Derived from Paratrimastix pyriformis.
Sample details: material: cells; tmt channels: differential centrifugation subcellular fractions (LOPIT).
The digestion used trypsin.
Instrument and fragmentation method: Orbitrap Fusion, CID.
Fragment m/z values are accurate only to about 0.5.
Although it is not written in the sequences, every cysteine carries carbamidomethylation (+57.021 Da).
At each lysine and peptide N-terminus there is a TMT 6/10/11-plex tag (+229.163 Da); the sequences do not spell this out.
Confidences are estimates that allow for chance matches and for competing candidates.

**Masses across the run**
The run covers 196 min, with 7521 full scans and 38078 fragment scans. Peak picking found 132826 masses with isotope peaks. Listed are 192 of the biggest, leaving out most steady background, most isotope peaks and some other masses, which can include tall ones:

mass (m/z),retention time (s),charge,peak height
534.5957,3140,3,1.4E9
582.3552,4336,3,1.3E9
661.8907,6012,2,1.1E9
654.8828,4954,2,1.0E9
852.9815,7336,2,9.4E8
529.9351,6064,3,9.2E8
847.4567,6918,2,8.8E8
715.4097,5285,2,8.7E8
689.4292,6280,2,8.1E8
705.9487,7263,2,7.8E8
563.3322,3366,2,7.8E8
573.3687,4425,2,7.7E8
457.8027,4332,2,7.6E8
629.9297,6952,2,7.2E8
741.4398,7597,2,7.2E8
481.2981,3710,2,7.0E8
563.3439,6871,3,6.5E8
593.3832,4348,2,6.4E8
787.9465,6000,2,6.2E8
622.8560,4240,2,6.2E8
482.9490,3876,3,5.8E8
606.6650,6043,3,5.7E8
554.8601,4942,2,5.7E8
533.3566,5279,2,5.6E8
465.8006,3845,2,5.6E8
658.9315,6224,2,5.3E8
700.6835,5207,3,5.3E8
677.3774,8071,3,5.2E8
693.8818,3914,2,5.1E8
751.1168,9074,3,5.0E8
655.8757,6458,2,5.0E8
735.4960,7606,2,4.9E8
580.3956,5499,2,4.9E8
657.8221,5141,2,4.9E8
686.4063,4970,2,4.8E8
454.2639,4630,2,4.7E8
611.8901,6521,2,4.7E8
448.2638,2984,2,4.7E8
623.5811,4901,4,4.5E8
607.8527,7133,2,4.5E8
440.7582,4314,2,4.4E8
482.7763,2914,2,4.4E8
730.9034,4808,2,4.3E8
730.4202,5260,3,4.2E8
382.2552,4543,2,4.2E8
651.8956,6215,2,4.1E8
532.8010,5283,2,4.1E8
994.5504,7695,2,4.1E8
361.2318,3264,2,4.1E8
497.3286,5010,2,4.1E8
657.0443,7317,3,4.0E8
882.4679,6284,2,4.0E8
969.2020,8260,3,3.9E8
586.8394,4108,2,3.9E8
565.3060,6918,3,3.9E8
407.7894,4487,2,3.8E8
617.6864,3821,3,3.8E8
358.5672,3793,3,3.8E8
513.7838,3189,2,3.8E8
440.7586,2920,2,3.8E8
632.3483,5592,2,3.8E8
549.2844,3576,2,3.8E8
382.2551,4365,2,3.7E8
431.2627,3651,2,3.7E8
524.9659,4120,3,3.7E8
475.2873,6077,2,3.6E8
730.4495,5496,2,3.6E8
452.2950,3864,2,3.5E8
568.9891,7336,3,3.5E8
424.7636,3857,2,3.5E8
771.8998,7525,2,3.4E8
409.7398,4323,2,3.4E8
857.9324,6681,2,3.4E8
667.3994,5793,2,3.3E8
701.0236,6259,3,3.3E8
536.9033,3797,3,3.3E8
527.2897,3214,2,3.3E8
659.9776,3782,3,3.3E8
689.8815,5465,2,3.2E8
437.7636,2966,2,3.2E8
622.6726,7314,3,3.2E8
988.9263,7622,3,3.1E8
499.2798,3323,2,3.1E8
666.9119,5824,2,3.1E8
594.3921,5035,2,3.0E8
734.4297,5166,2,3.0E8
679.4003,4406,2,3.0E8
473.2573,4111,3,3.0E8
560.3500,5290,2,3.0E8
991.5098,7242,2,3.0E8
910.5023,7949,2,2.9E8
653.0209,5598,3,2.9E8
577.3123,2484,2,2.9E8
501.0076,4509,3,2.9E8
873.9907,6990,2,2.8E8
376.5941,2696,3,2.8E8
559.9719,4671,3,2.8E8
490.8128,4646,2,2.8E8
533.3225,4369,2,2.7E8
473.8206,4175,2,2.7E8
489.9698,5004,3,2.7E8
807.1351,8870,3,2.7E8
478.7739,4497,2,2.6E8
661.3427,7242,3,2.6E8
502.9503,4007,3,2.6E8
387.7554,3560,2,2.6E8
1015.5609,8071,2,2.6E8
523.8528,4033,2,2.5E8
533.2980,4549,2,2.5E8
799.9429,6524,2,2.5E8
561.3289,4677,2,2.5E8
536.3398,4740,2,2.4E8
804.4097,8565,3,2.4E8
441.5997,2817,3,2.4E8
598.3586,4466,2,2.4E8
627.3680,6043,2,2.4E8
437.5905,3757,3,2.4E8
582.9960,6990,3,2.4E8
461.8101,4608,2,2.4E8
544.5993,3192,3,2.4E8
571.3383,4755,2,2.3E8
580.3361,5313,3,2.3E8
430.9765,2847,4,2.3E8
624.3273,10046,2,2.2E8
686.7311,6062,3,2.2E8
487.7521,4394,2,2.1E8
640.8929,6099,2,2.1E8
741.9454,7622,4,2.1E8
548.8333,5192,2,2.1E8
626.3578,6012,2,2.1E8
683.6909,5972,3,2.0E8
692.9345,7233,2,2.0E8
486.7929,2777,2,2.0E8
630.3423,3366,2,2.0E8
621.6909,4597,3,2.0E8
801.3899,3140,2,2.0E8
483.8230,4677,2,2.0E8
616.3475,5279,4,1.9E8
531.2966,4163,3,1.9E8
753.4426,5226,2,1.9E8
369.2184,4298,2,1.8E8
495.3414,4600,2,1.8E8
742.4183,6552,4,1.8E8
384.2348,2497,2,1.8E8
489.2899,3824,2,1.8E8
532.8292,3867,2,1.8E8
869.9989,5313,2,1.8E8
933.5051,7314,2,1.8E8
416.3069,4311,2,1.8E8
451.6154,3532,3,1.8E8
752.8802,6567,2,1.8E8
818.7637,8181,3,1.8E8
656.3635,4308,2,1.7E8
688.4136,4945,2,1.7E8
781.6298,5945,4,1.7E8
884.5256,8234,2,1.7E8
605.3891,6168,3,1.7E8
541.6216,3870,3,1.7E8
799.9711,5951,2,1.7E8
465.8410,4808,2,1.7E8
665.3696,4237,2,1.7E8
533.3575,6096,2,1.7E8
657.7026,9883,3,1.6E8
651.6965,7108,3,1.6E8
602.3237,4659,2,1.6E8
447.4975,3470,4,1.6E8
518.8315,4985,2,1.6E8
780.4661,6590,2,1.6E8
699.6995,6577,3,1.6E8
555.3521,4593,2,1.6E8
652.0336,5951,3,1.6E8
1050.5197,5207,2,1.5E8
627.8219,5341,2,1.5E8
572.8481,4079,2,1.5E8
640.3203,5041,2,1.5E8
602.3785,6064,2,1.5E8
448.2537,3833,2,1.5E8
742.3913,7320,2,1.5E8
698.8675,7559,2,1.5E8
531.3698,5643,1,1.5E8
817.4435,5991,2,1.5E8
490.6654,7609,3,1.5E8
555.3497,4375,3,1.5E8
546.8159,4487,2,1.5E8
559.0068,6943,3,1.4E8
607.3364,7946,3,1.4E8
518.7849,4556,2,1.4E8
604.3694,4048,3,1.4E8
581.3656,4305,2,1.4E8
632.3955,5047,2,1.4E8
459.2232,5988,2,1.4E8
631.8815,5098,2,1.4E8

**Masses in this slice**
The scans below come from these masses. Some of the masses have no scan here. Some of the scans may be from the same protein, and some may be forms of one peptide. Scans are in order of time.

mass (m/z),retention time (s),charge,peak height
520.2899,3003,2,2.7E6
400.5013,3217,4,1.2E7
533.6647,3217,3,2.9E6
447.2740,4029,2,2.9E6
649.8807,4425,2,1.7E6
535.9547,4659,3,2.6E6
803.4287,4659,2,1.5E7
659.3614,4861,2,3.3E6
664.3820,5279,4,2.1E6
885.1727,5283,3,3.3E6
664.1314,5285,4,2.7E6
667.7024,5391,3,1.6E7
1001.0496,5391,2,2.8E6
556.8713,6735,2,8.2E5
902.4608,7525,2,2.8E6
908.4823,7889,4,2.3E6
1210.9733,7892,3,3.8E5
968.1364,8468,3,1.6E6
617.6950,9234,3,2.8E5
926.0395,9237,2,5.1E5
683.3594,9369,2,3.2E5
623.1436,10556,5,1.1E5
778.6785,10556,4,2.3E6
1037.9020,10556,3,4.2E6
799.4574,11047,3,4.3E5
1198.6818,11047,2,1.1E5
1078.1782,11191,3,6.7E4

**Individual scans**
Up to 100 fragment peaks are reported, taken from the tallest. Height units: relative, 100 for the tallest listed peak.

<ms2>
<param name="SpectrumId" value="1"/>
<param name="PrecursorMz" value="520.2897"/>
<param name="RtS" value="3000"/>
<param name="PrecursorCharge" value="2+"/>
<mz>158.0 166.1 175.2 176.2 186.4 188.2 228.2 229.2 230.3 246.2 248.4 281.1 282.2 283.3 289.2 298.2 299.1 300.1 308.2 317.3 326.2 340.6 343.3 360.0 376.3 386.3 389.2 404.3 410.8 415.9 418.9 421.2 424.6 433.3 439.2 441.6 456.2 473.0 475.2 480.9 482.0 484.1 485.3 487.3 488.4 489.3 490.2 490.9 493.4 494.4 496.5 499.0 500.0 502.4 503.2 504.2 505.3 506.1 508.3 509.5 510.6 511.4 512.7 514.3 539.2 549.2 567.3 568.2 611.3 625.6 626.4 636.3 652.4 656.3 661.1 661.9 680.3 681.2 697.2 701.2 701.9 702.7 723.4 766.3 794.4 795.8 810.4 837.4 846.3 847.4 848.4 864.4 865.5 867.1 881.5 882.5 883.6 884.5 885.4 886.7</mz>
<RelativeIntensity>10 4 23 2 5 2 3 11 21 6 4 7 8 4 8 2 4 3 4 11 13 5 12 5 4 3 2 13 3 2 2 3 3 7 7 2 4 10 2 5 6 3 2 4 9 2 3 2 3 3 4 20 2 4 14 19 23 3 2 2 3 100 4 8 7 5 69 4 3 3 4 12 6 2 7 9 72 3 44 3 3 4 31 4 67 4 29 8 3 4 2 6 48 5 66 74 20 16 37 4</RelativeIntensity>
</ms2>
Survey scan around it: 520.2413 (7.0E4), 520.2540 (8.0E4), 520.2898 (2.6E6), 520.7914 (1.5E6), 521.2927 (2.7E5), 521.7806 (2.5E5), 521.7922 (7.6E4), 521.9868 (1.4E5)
Shortlist:
#1 SSYLNAR (99%)
From: Uncharacterized protein (PAPYR_8391, A0ABQ8UEX9)
Identified fragments:
511.4	precursor-H2O^2
680.3	b4
567.3	b3
794.4	b5
865.5	b6
723.4	y6
175.2	y1
404.3	b2
343.3	y3-NH3
636.3	y5
317.3	b1
229.2	y2-NH3
473.0	y4
158.0	y1-NH3
289.2	a1
246.2	y2
376.3	a2
568.2	b3 iso1
847.4	b6-H2O
681.2	b4 iso1
386.3	b2-H2O

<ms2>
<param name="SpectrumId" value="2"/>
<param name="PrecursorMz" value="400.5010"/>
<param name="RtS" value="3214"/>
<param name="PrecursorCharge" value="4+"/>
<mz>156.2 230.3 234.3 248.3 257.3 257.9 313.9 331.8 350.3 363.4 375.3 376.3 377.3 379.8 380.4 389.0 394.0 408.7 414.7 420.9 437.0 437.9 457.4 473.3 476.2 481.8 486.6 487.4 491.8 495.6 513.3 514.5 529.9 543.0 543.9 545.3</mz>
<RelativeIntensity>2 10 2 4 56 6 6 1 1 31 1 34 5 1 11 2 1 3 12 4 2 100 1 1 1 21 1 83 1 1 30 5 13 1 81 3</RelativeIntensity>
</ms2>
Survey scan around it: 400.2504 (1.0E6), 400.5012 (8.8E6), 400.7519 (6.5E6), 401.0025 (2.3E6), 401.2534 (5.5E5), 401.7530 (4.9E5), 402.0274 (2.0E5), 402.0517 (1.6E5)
Shortlist:
#1 KGDDVIHK (99%)
From: DnaJ subfamily A member 2 (PAPYR_431, A0ABQ8UVP4)
Identified fragments:
437.9	b4^2
487.4	b5^2
543.9	b6^2
257.3	y2^2
376.3	y1
363.4	y4^2
513.3	y2
380.4	b3^2
377.3	y1 iso1
514.5	y2 iso1
420.9	y5^2

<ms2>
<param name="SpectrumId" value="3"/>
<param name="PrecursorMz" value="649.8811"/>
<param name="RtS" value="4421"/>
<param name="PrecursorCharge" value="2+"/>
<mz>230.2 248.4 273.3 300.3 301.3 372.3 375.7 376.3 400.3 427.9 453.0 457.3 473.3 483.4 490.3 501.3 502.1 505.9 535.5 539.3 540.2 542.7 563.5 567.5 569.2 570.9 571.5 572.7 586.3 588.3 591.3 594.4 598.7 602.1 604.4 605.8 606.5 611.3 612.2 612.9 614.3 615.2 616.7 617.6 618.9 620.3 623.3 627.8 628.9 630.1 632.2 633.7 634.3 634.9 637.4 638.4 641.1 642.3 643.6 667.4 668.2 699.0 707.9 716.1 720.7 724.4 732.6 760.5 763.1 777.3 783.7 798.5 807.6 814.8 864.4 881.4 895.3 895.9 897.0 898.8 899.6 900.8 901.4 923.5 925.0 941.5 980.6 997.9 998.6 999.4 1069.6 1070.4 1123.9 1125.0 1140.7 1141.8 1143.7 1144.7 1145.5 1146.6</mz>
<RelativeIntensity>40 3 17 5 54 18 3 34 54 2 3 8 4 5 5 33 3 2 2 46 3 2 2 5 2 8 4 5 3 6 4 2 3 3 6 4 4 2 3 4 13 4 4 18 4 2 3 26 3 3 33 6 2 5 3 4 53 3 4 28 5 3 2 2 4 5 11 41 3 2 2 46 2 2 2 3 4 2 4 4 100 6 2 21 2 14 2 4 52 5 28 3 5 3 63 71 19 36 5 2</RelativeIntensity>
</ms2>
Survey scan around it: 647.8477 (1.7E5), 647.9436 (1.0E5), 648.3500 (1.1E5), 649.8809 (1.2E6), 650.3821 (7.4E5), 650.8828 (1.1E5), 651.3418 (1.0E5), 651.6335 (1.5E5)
Shortlist:
#1 AVTMQYK (99%)
From: Uncharacterized protein (PAPYR_8391, A0ABQ8UEX9)
Identified fragments:
899.6	y5
301.3	b1
400.3	b2
641.1	precursor-H2O^2
998.6	y6
539.3	y2
798.5	y4
760.5	b5
376.3	y1
501.3	b3
667.4	y3
923.5	b6
372.3	a2
273.3	a1
614.3	b4-H2O
604.4	a4
668.2	y3 iso1
483.4	b3-H2O
615.2	b4-H2O iso1
473.3	a3
540.2	y2 iso1
980.6	y6-H2O

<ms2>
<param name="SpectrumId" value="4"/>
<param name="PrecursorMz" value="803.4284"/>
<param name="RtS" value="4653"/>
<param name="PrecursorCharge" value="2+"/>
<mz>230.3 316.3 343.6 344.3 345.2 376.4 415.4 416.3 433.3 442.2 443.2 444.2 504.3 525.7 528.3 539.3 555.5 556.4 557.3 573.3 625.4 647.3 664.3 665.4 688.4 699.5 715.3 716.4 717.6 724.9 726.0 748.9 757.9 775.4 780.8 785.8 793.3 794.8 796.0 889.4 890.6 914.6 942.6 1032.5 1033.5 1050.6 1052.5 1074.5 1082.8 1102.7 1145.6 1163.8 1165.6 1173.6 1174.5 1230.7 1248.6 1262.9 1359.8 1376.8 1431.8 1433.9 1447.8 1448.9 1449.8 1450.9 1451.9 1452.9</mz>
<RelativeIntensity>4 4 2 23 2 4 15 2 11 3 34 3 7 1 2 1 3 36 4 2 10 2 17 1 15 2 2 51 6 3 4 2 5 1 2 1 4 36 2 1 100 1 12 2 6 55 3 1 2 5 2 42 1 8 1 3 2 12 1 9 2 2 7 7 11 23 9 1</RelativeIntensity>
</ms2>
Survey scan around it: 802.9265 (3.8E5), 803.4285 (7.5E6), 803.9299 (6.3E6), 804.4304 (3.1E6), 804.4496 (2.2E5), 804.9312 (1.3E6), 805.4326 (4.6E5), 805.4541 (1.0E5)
Shortlist:
#1 NVLCPECAGK (99%)
From: DnaJ subfamily A member 2 (PAPYR_431, A0ABQ8UVP4)
Identified fragments:
890.6	y6
1050.6	y7
716.4	b4
1163.8	y8
556.4	b3
794.8	precursor-H2O^2
443.2	b2
344.3	b1
664.3	y4
688.4	a4
415.4	a2 or y2-H2O
1262.9	y9
942.6	b6
433.3	y2
1173.6	b8
504.3	y3
1033.5	y7-NH3
1102.7	b7
316.3	a1
557.3	b3 iso1
376.4	y1
793.3	y5
1230.7	b9
444.2	b2 iso1
699.5	b4-NH3
528.3	a3
1032.5	y7-H2O
573.3	y8-H2O^2
665.4	y4 iso1
1174.5	b8 iso1

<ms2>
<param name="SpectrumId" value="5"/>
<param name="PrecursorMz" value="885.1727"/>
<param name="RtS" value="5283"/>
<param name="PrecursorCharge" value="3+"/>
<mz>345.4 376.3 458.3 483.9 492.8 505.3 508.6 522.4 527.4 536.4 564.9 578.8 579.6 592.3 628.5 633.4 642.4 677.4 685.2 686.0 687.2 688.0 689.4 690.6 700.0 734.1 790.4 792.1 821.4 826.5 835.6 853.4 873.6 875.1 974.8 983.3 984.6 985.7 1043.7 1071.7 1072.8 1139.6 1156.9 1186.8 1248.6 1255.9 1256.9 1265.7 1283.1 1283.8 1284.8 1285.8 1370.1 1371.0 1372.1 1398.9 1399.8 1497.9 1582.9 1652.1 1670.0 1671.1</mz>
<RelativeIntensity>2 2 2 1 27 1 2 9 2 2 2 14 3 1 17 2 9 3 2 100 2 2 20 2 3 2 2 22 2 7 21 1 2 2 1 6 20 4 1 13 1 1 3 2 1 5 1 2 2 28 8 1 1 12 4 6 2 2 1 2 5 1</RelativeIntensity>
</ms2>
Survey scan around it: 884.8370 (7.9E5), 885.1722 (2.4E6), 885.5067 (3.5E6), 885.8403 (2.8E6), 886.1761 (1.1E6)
Shortlist:
#1 KITNQIVDPDSPPTPSEK (99%)
From: Etoposide-induced protein 2.4-domain-containing protein (PAPYR_3829, A0ABQ8UPA2)
Identified fragments:
686.0	b8^2
1283.8	y10
492.8	y7^2
792.1	b10^2
835.6	b11^2
689.4	y4
984.6	y7
628.5	b7^2
578.8	b6^2
1071.7	y8
1371.0	b8
522.4	b5^2
642.4	y10^2
1284.8	y10 iso1
826.5	b11-H2O^2
983.3	b14^2
1398.9	y11
1255.9	b7
1670.0	b11
985.7	y7 iso1
1372.1	b8 iso1
700.0	y11^2
1156.9	b6
376.3	y1
1186.8	y9
875.1	b12-H2O^2
1497.9	y12
1399.8	y11 iso1
1671.1	b11 iso1
1072.8	y8 iso1
1256.9	b7 iso1

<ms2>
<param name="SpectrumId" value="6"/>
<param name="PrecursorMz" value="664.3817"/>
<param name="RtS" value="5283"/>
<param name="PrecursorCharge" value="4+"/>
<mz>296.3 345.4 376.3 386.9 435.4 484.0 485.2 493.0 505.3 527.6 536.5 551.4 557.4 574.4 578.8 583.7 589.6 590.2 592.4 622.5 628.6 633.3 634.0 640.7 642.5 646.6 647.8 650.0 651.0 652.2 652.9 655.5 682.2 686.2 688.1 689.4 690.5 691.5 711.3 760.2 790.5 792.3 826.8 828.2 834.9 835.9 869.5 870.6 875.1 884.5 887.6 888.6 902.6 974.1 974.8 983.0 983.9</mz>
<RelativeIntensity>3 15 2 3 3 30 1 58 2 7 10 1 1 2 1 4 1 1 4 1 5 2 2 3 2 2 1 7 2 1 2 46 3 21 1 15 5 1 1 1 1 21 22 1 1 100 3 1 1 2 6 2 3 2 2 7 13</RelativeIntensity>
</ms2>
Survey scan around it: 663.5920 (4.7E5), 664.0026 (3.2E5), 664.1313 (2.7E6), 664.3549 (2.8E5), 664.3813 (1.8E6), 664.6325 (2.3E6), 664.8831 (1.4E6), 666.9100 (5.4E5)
Shortlist:
#1 KITNQIVDPDSPPTPSEK at M+1 (98%)
From: Etoposide-induced protein 2.4-domain-containing protein (PAPYR_3829, A0ABQ8UPA2)
Identified fragments:
835.9	b11^2
493.0	y7^2
826.8	b11-H2O^2
686.2	b8^2
792.3	b10^2
689.4	y4
345.4	y4^2
536.5	y8^2
887.6	y6
690.5	y4 iso1
628.6	b7^2
592.4	y3
869.5	y6-H2O
574.4	y3-H2O
376.3	y1
974.1	b14-H2O^2
888.6	y6 iso1
870.6	y6-H2O iso1

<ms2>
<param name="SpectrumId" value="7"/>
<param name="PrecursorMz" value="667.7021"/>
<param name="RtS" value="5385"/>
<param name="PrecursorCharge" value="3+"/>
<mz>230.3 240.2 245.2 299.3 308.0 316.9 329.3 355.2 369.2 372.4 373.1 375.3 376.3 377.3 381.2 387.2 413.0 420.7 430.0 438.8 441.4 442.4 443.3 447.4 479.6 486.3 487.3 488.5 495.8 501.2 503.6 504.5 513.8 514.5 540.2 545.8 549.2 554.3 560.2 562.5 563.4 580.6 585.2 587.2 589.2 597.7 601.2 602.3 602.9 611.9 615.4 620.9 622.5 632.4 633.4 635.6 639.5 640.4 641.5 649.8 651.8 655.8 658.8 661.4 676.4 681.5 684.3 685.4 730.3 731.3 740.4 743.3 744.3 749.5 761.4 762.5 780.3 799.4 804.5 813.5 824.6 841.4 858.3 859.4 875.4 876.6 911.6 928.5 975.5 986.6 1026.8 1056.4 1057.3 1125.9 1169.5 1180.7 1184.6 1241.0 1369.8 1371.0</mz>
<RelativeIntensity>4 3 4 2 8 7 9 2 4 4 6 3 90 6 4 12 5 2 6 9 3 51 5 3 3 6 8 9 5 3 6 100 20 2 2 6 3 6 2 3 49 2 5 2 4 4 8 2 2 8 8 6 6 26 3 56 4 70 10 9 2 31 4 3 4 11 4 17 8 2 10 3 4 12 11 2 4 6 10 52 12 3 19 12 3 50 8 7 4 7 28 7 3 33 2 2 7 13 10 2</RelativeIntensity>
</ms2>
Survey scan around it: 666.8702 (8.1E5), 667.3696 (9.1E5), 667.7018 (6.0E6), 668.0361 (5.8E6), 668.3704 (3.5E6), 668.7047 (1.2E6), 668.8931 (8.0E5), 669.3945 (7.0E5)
Shortlist:
#1 VIPTPSSDVDEQQK (99%)
From: Etoposide-induced protein 2.4-domain-containing protein (PAPYR_3829, A0ABQ8UPA2)
Identified fragments:
504.5	y2
376.3	y1
640.4	b4
813.5	b13^2
442.4	b2
876.6	y5
563.4	b9^2
1125.9	b9
1026.8	b8
632.4	y3
513.8	b8^2
685.4	b11^2
1241.0	b10
824.6	b6
749.5	b12^2
681.5	y10^2
761.4	y4
740.4	b12-H2O^2
804.5	b13-H2O^2
641.5	b4 iso1
1369.8	b11
488.5	y6^2
438.8	y5^2
329.3	b1
911.6	b7
377.3	y1 iso1
443.3	b2 iso1
975.5	y6
633.4	y3 iso1
1371.0	b11 iso1
762.5	y4 iso1

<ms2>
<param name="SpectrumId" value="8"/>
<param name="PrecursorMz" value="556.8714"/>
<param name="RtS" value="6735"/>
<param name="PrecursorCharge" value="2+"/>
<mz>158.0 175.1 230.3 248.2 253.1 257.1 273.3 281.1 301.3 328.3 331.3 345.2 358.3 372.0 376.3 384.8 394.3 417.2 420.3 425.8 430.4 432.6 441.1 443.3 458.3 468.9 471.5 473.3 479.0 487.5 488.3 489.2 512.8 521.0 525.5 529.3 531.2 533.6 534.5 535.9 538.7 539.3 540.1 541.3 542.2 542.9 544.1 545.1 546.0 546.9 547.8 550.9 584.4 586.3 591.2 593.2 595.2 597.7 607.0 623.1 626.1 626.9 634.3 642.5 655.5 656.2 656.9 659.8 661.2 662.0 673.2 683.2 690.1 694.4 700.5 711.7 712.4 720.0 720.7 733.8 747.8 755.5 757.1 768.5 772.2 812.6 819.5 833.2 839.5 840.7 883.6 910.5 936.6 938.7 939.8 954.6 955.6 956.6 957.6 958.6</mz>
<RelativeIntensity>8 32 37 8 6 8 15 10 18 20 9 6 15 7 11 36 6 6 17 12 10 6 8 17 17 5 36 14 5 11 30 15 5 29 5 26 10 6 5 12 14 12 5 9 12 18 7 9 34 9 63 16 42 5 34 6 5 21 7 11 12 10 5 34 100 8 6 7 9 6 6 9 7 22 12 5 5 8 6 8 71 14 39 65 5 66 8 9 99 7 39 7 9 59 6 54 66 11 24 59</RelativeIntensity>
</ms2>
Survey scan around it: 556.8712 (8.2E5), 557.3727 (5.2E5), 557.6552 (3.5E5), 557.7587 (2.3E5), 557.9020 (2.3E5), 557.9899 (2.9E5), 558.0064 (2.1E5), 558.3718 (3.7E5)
Shortlist:
#1 AGLLALAVR (99%)
From: Tandem-95 repeat protein (PAPYR_5670, A0ABQ8UGV0)
Identified fragments:
655.5	b5
839.5	b7
812.6	y8
768.5	b6
547.8	precursor-H2O^2
938.7	b8
584.4	b4
471.5	b3
642.5	y6
175.1	y1
529.3	y5
301.3	b1
458.3	y4
443.3	a3
273.3	a1
358.3	b2
755.5	y7
257.1	y2-NH3
345.2	y3
939.8	b8 iso1

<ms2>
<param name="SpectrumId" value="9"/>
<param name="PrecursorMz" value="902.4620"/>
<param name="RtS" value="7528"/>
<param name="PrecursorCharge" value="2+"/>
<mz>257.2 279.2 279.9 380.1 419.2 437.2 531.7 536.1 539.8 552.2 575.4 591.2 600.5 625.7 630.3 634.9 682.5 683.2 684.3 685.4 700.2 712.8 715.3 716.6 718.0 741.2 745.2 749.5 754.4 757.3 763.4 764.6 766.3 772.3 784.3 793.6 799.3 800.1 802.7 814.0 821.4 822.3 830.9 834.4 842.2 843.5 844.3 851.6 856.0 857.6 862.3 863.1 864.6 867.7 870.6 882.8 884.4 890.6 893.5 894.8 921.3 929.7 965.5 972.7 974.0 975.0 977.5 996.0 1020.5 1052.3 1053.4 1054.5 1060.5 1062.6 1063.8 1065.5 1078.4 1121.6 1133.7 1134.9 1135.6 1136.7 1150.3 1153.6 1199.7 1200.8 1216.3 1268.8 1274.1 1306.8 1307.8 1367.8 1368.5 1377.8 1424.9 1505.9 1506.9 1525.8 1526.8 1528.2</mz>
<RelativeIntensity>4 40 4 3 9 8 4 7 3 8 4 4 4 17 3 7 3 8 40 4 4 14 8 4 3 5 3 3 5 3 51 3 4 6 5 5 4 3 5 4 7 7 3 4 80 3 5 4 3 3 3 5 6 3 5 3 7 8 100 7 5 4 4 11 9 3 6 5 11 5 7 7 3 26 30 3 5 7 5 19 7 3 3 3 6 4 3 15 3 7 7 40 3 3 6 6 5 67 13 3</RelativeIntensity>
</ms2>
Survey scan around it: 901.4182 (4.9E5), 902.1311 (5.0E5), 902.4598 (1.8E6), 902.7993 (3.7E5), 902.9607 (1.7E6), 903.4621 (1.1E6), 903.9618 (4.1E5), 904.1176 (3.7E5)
Shortlist:
#1 TANNYQVTFVGTPY (99%)
From: Uncharacterized protein (PAPYR_8391, A0ABQ8UEX9)
Identified fragments:
893.5	precursor-H2O^2
1525.8	b12
279.2	y2
1367.8	b10
1268.8	b9
1526.8	b12 iso1
1020.5	b7
419.2	y4-H2O
437.2	y4
1121.6	b8
1424.9	b11
793.6	b5
766.3	y7-H2O
630.3	b4
380.1	y3

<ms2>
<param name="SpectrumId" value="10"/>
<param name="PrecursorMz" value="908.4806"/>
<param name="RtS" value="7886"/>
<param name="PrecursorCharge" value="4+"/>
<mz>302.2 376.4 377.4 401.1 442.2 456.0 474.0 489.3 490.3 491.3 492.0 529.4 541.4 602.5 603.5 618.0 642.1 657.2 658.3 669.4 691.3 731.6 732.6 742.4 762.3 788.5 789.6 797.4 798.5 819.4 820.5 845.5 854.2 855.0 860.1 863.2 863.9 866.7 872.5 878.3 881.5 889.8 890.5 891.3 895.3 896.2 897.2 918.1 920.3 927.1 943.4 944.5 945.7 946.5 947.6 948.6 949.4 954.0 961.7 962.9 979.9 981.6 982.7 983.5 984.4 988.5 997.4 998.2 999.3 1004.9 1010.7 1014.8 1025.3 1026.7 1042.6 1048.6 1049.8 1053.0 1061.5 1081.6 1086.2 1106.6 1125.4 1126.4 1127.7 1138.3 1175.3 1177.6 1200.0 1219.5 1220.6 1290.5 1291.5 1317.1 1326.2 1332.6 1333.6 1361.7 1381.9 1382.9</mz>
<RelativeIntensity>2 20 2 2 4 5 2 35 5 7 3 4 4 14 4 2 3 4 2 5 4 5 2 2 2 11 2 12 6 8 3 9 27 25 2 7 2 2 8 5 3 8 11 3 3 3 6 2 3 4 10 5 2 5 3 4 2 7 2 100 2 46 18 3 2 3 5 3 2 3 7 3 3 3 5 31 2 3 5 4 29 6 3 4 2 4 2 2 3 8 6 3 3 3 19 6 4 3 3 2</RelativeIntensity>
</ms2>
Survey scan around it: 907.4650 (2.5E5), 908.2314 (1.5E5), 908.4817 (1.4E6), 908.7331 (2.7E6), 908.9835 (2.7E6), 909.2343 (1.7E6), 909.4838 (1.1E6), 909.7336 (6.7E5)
Shortlist:
#1 VIVQQIAPGFVQQSQAPCSECQGTGEIIK (99%)
From: DnaJ subfamily A member 2 (PAPYR_431, A0ABQ8UVP4)
Identified fragments:
962.9	b16^2
981.6	b7
489.3	y2
854.2	b14-H2O^2
376.4	y1
982.7	b7 iso1
602.5	y3
797.4	b5
788.5	y5
872.5	y6-NH3
889.8	y6 or y14^2
798.5	b5 iso1
669.4	b4
490.3	y2 iso1
946.5	y7
731.6	y4
442.2	b2
541.4	b3
603.5	y3 iso1
1381.9	b11
947.6	y7 iso1
1382.9	b11 iso1
789.6	y5 iso1
377.4	y1 iso1
732.6	y4 iso1

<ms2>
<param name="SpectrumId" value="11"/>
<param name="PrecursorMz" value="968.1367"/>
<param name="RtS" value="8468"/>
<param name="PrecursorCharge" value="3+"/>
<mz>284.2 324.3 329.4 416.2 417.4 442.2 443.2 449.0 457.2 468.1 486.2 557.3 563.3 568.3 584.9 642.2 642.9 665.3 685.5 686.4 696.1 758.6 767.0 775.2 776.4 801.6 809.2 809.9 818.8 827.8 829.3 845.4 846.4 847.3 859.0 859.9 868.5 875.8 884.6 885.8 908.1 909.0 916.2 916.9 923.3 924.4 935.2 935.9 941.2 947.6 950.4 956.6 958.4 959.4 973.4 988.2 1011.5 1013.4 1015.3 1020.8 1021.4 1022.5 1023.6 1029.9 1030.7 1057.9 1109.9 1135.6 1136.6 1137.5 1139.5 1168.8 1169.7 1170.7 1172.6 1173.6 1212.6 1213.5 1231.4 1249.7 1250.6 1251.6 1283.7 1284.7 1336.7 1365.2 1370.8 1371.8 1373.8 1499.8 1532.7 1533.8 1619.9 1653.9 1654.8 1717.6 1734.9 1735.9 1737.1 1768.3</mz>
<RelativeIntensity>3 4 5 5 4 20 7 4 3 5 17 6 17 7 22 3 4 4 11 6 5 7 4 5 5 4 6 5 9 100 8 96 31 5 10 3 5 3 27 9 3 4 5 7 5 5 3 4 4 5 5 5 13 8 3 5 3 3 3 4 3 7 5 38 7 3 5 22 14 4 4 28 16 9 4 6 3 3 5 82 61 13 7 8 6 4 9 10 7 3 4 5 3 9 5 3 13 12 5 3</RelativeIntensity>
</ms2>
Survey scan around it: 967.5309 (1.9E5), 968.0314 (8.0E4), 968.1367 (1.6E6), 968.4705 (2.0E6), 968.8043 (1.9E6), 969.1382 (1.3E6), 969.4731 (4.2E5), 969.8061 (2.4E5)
Shortlist:
#1 VSFPDCSLNPGQ[+0.9840]SDPLICQDPLGR (95%)
From: Uncharacterized protein (PAPYR_8391, A0ABQ8UEX9)
Identified fragments:
827.8	y15^2
845.4	y7
1249.7	b9
1250.6	b9 iso1
1029.9	b17^2
846.4	y7 iso1
1168.8	y10
884.6	y16^2
1135.6	b8
584.9	y10^2
442.2	y4
563.3	b3
1169.7	y10 iso1
1136.6	b8 iso1
958.4	y8
1734.9	b14
1735.9	b14 iso1
685.5	y6
859.0	b14-H2O^2
818.8	y15-H2O^2 or y15-NH3^2
1370.8	y12
1653.9	y15
959.4	y8 iso1
1283.7	y11
1022.5	b7
443.2	y4 iso1
686.4	y6 iso1
557.3	y5
329.4	b1
1654.8	y15 iso1
1023.6	b7 iso1
941.2	y17^2
767.0	b12^2
1532.7	b12
1619.9	b13
1499.8	y13

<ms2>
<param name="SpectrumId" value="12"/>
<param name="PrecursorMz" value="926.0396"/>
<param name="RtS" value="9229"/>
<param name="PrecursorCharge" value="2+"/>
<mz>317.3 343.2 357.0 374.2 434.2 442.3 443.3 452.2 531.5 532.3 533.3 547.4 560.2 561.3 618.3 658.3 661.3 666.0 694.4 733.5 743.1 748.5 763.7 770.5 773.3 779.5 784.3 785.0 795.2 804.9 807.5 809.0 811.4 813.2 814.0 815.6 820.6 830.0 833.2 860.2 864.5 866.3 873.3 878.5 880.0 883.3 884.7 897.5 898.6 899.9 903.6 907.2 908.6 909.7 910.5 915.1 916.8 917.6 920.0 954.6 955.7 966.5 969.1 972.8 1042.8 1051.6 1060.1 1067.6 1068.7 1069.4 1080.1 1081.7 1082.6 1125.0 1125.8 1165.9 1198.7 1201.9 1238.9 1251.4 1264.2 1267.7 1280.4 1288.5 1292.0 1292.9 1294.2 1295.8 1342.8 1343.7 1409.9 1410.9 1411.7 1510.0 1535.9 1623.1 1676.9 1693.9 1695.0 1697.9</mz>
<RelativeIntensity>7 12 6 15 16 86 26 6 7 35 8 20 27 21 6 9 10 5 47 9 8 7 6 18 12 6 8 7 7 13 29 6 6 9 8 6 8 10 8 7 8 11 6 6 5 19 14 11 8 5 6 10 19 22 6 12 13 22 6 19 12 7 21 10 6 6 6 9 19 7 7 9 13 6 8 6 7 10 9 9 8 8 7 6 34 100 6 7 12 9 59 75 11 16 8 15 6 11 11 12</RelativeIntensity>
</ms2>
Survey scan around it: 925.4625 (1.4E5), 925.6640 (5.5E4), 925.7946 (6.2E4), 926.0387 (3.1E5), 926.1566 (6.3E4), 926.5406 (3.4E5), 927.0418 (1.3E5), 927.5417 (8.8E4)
Shortlist:
#1 SGWPILALGLGDVPAR (99%)
From: Uncharacterized protein (PAPYR_8391, A0ABQ8UEX9)
Identified fragments:
442.3	y4
1409.9	b12
532.3	a3
1292.0	y13
560.2	b3
443.3	y4 iso1
954.6	b7
770.5	b5
374.2	b2
955.7	b7 iso1
343.2	y3
897.5	y9
1081.7	y11
1067.6	b8
784.3	y8
317.3	b1
1676.9	b15

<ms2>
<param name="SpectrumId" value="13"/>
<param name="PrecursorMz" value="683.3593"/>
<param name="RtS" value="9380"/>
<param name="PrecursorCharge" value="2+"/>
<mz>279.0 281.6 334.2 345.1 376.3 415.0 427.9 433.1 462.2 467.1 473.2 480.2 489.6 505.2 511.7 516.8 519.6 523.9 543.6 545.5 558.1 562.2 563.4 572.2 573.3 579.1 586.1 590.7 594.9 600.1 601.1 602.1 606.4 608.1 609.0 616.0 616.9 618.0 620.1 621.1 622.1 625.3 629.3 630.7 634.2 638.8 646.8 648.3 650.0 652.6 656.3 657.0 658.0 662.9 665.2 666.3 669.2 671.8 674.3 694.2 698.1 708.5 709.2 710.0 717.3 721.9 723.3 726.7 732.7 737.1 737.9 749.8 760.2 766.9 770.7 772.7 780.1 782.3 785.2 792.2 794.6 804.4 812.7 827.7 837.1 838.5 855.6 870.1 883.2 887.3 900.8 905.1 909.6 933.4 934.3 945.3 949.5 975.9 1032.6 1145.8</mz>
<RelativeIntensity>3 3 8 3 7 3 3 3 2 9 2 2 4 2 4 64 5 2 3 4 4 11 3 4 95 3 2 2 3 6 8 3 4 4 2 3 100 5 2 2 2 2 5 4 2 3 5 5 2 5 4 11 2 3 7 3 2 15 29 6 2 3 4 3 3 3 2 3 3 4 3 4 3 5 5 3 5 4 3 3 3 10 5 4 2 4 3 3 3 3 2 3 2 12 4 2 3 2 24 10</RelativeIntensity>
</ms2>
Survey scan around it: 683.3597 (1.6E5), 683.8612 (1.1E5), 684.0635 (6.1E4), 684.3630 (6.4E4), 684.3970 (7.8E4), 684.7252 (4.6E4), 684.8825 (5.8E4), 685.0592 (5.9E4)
Shortlist:
#1 DLGAAFEVLSD (90%)
From: DnaJ subfamily A member 2 (PAPYR_431, A0ABQ8UVP4)
Identified fragments:
674.3	precursor-H2O^2
1032.6	b8
933.4	b7
562.2	y5
804.4	b6
1145.8	b9
334.2	y3
934.3	b7 iso1
709.2	y6
563.4	y5 iso1
345.1	b1
433.1	y4

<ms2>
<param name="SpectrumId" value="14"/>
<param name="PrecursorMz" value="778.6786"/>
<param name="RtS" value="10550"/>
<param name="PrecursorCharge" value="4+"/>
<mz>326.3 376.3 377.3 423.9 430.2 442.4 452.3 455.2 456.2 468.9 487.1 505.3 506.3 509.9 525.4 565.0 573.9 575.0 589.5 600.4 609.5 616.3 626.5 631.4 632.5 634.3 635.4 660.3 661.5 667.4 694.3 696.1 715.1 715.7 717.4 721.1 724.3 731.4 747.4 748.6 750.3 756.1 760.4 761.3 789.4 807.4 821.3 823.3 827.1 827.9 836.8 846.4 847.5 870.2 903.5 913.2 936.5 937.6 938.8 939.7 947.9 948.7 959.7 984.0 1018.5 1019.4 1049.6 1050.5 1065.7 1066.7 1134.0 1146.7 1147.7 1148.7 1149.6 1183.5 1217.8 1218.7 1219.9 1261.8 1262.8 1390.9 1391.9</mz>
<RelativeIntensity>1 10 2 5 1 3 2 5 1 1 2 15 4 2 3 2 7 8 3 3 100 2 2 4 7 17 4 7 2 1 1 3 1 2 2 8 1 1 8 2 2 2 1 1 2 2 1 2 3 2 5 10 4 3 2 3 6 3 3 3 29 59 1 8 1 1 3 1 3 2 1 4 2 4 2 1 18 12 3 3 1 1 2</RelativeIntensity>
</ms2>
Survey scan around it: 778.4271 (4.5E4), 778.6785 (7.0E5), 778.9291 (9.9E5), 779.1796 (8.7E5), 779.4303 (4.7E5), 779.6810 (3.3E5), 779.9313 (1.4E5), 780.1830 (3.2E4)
Shortlist:
#1 IVFAGEGDQAPDLEPGDVIIVLEEK (99%)
From: DnaJ subfamily A member 2 (PAPYR_431, A0ABQ8UVP4)
Identified fragments:
609.5	b10^2 or b16^3
947.9	y15^2
1217.8	y21-H2O^2 or b10
634.3	y3
505.3	y2
376.3	y1
846.4	y5 or b6
721.1	y11^2
984.0	y16^2
747.4	y4
660.3	b4
506.3	y2 iso1
635.4	y3 iso1
589.5	b3
442.4	b2
717.4	b5
748.6	y4 iso1
661.5	b4 iso1
377.3	y1 iso1

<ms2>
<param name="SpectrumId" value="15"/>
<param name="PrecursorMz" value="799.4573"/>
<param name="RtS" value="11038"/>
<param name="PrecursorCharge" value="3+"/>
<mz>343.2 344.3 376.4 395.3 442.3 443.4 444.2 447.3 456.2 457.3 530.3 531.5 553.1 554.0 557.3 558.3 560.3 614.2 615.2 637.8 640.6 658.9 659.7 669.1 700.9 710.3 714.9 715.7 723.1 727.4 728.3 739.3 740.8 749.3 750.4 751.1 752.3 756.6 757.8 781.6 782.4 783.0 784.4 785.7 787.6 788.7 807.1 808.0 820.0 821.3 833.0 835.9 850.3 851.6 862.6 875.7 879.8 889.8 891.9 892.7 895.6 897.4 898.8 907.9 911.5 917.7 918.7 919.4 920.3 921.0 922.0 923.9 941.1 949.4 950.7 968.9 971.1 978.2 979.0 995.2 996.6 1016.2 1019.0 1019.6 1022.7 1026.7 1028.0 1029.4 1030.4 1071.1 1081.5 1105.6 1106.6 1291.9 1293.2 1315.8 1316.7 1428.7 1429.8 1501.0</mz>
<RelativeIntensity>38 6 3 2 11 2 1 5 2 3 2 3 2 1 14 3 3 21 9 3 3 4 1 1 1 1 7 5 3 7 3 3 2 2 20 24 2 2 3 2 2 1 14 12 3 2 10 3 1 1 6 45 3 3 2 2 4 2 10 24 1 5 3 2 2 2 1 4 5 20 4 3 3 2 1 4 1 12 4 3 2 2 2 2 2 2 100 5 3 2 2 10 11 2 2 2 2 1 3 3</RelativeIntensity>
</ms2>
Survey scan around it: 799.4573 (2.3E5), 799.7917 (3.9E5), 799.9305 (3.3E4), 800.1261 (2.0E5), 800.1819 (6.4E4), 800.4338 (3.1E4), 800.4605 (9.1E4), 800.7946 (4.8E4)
Against scan 12, this peptide measures about 545.29 Da heavier. Recurring here: that scan's y4, y8, y9 and y11. Shifted by that mass: scan 12's b2 to 919.4 (b7 here), b3 to 1105.6 (b8 here).
Shortlist:
#1 LTSPFSGWPILALGLGDVPAR (99%)
From: Uncharacterized protein (PAPYR_8391, A0ABQ8UEX9)
Identified fragments:
1028.0	y20^2 or b18^2
835.9	b14^2
343.2	y3 or b1
614.2	y6
750.4	b12^2
557.3	y5
784.4	y8
978.2	b17^2
442.3	y4
1105.6	b8
807.1	b13^2
891.9	b15^2
615.2	y6 iso1
714.9	b11^2
727.4	y7
897.4	y9
919.4	b7
558.3	y5 iso1
739.3	y14^2
728.3	y7 iso1
443.4	y4 iso1
1081.5	y11

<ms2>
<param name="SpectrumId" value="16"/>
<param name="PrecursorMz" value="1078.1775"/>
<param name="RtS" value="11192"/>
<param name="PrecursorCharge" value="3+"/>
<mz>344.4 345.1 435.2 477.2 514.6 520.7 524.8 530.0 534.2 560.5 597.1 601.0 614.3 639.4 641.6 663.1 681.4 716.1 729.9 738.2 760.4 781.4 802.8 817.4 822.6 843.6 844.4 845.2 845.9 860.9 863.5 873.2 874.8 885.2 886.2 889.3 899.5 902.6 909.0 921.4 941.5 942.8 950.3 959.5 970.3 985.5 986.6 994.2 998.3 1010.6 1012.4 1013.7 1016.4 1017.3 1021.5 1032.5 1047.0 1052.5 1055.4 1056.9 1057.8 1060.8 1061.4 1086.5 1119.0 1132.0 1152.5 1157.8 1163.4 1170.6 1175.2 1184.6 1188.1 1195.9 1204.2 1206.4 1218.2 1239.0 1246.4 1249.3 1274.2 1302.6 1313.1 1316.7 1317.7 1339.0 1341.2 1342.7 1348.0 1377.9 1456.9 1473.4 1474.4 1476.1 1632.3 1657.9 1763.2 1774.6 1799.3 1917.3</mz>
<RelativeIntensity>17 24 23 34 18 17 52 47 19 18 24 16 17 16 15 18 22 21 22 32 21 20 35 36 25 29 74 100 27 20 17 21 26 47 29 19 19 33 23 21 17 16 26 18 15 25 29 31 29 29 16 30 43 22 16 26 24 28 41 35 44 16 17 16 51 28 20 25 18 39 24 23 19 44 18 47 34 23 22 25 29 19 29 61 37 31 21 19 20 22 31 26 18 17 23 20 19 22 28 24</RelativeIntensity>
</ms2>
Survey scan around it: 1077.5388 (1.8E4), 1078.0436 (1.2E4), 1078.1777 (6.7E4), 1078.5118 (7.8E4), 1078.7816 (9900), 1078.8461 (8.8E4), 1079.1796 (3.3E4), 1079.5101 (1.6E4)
Shortlist:
#1 EGGGWQPGSAADIFNSIFGGGLFGGM[+15.9949]GMGGR (75%)
#2 EGGGWQPGSAADIFNSIFGGGLFGGMGM[+15.9949]GGR (15%)
The fragments leave the site open.
From: DnaJ subfamily A member 2 (PAPYR_431, A0ABQ8UVP4)
Identified fragments, taking the likeliest candidate:
844.4	b6
1316.7	y14
530.0	b4
885.2	y9
1055.4	y11
1317.7	y14 iso1
477.2	y5
902.6	b16^2
738.2	y8
998.3	y10 or b8
886.2	y9 iso1
1032.5	b18^2
681.4	y7
716.1	b5
1152.5	y13-NH3
889.3	y18^2
1342.7	b12
959.5	b17^2
663.1	y7-H2O
1061.4	b19^2
941.5	b7

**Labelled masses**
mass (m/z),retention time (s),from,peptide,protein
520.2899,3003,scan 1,SSYLNAR,Uncharacterized protein (A0ABQ8UEX9)
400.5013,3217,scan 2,KGDDVIHK,DnaJ subfamily A member 2 (A0ABQ8UVP4)
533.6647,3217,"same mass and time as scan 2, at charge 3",KGDDVIHK,DnaJ subfamily A member 2 (A0ABQ8UVP4)
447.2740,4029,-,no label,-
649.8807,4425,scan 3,AVTMQYK,Uncharacterized protein (A0ABQ8UEX9)
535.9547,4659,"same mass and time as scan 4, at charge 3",NVLCPECAGK,DnaJ subfamily A member 2 (A0ABQ8UVP4)
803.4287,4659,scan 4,NVLCPECAGK,DnaJ subfamily A member 2 (A0ABQ8UVP4)
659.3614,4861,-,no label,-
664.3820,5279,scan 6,KITNQIVDPDSPPTPSEK at M+1,Etoposide-induced protein 2.4-domain-containing protein (A0ABQ8UPA2)
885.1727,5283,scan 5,KITNQIVDPDSPPTPSEK,Etoposide-induced protein 2.4-domain-containing protein (A0ABQ8UPA2)
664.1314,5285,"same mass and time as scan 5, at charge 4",KITNQIVDPDSPPTPSEK,Etoposide-induced protein 2.4-domain-containing protein (A0ABQ8UPA2)
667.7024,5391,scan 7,VIPTPSSDVDEQQK,Etoposide-induced protein 2.4-domain-containing protein (A0ABQ8UPA2)
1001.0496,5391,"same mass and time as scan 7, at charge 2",VIPTPSSDVDEQQK,Etoposide-induced protein 2.4-domain-containing protein (A0ABQ8UPA2)
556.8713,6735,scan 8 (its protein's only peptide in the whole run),AGLLALAVR,Tandem-95 repeat protein (A0ABQ8UGV0) (rests on one peptide)
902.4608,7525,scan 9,TANNYQVTFVGTPY,Uncharacterized protein (A0ABQ8UEX9)
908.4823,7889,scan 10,VIVQQIAPGFVQQSQAPCSECQGTGEIIK,DnaJ subfamily A member 2 (A0ABQ8UVP4)
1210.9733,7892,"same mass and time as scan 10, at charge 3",VIVQQIAPGFVQQSQAPCSECQGTGEIIK,DnaJ subfamily A member 2 (A0ABQ8UVP4)
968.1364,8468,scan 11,VSFPDCSLNPGQ[+0.9840]SDPLICQDPLGR,Uncharacterized protein (A0ABQ8UEX9)
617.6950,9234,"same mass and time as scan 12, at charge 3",SGWPILALGLGDVPAR,Uncharacterized protein (A0ABQ8UEX9)
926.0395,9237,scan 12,SGWPILALGLGDVPAR,Uncharacterized protein (A0ABQ8UEX9)
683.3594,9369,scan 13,DLGAAFEVLSD,DnaJ subfamily A member 2 (A0ABQ8UVP4)
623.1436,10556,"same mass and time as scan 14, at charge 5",IVFAGEGDQAPDLEPGDVIIVLEEK,DnaJ subfamily A member 2 (A0ABQ8UVP4)
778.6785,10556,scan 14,IVFAGEGDQAPDLEPGDVIIVLEEK,DnaJ subfamily A member 2 (A0ABQ8UVP4)
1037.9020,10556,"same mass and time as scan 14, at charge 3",IVFAGEGDQAPDLEPGDVIIVLEEK,DnaJ subfamily A member 2 (A0ABQ8UVP4)
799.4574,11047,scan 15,LTSPFSGWPILALGLGDVPAR,Uncharacterized protein (A0ABQ8UEX9)
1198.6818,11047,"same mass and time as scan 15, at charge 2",LTSPFSGWPILALGLGDVPAR,Uncharacterized protein (A0ABQ8UEX9)
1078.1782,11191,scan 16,EGGGWQPGSAADIFNSIFGGGLFGGM[+15.9949]GMGGR (site uncertain),DnaJ subfamily A member 2 (A0ABQ8UVP4)

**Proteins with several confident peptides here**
- Scans 1, 3, 9, 11, 12 and 15: 6 peptides of Uncharacterized protein (PAPYR_8391, A0ABQ8UEX9). These scans cover residues 129-142, 500-520, 701-724, 768-774 and 907-913 of its 1061 residues.
- Scans 2, 4, 10, 13, 14 and 16: 6 peptides of DnaJ subfamily A member 2 (PAPYR_431, A0ABQ8UVP4). These scans cover residues 58-68, 85-115, 120-127, 148-157, 178-206 and 240-264 of its 416 residues.
- Scans 5, 6 and 7: 2 peptides of Etoposide-induced protein 2.4-domain-containing protein (PAPYR_3829, A0ABQ8UPA2). These scans cover residues 111-128 and 256-269 of its 308 residues.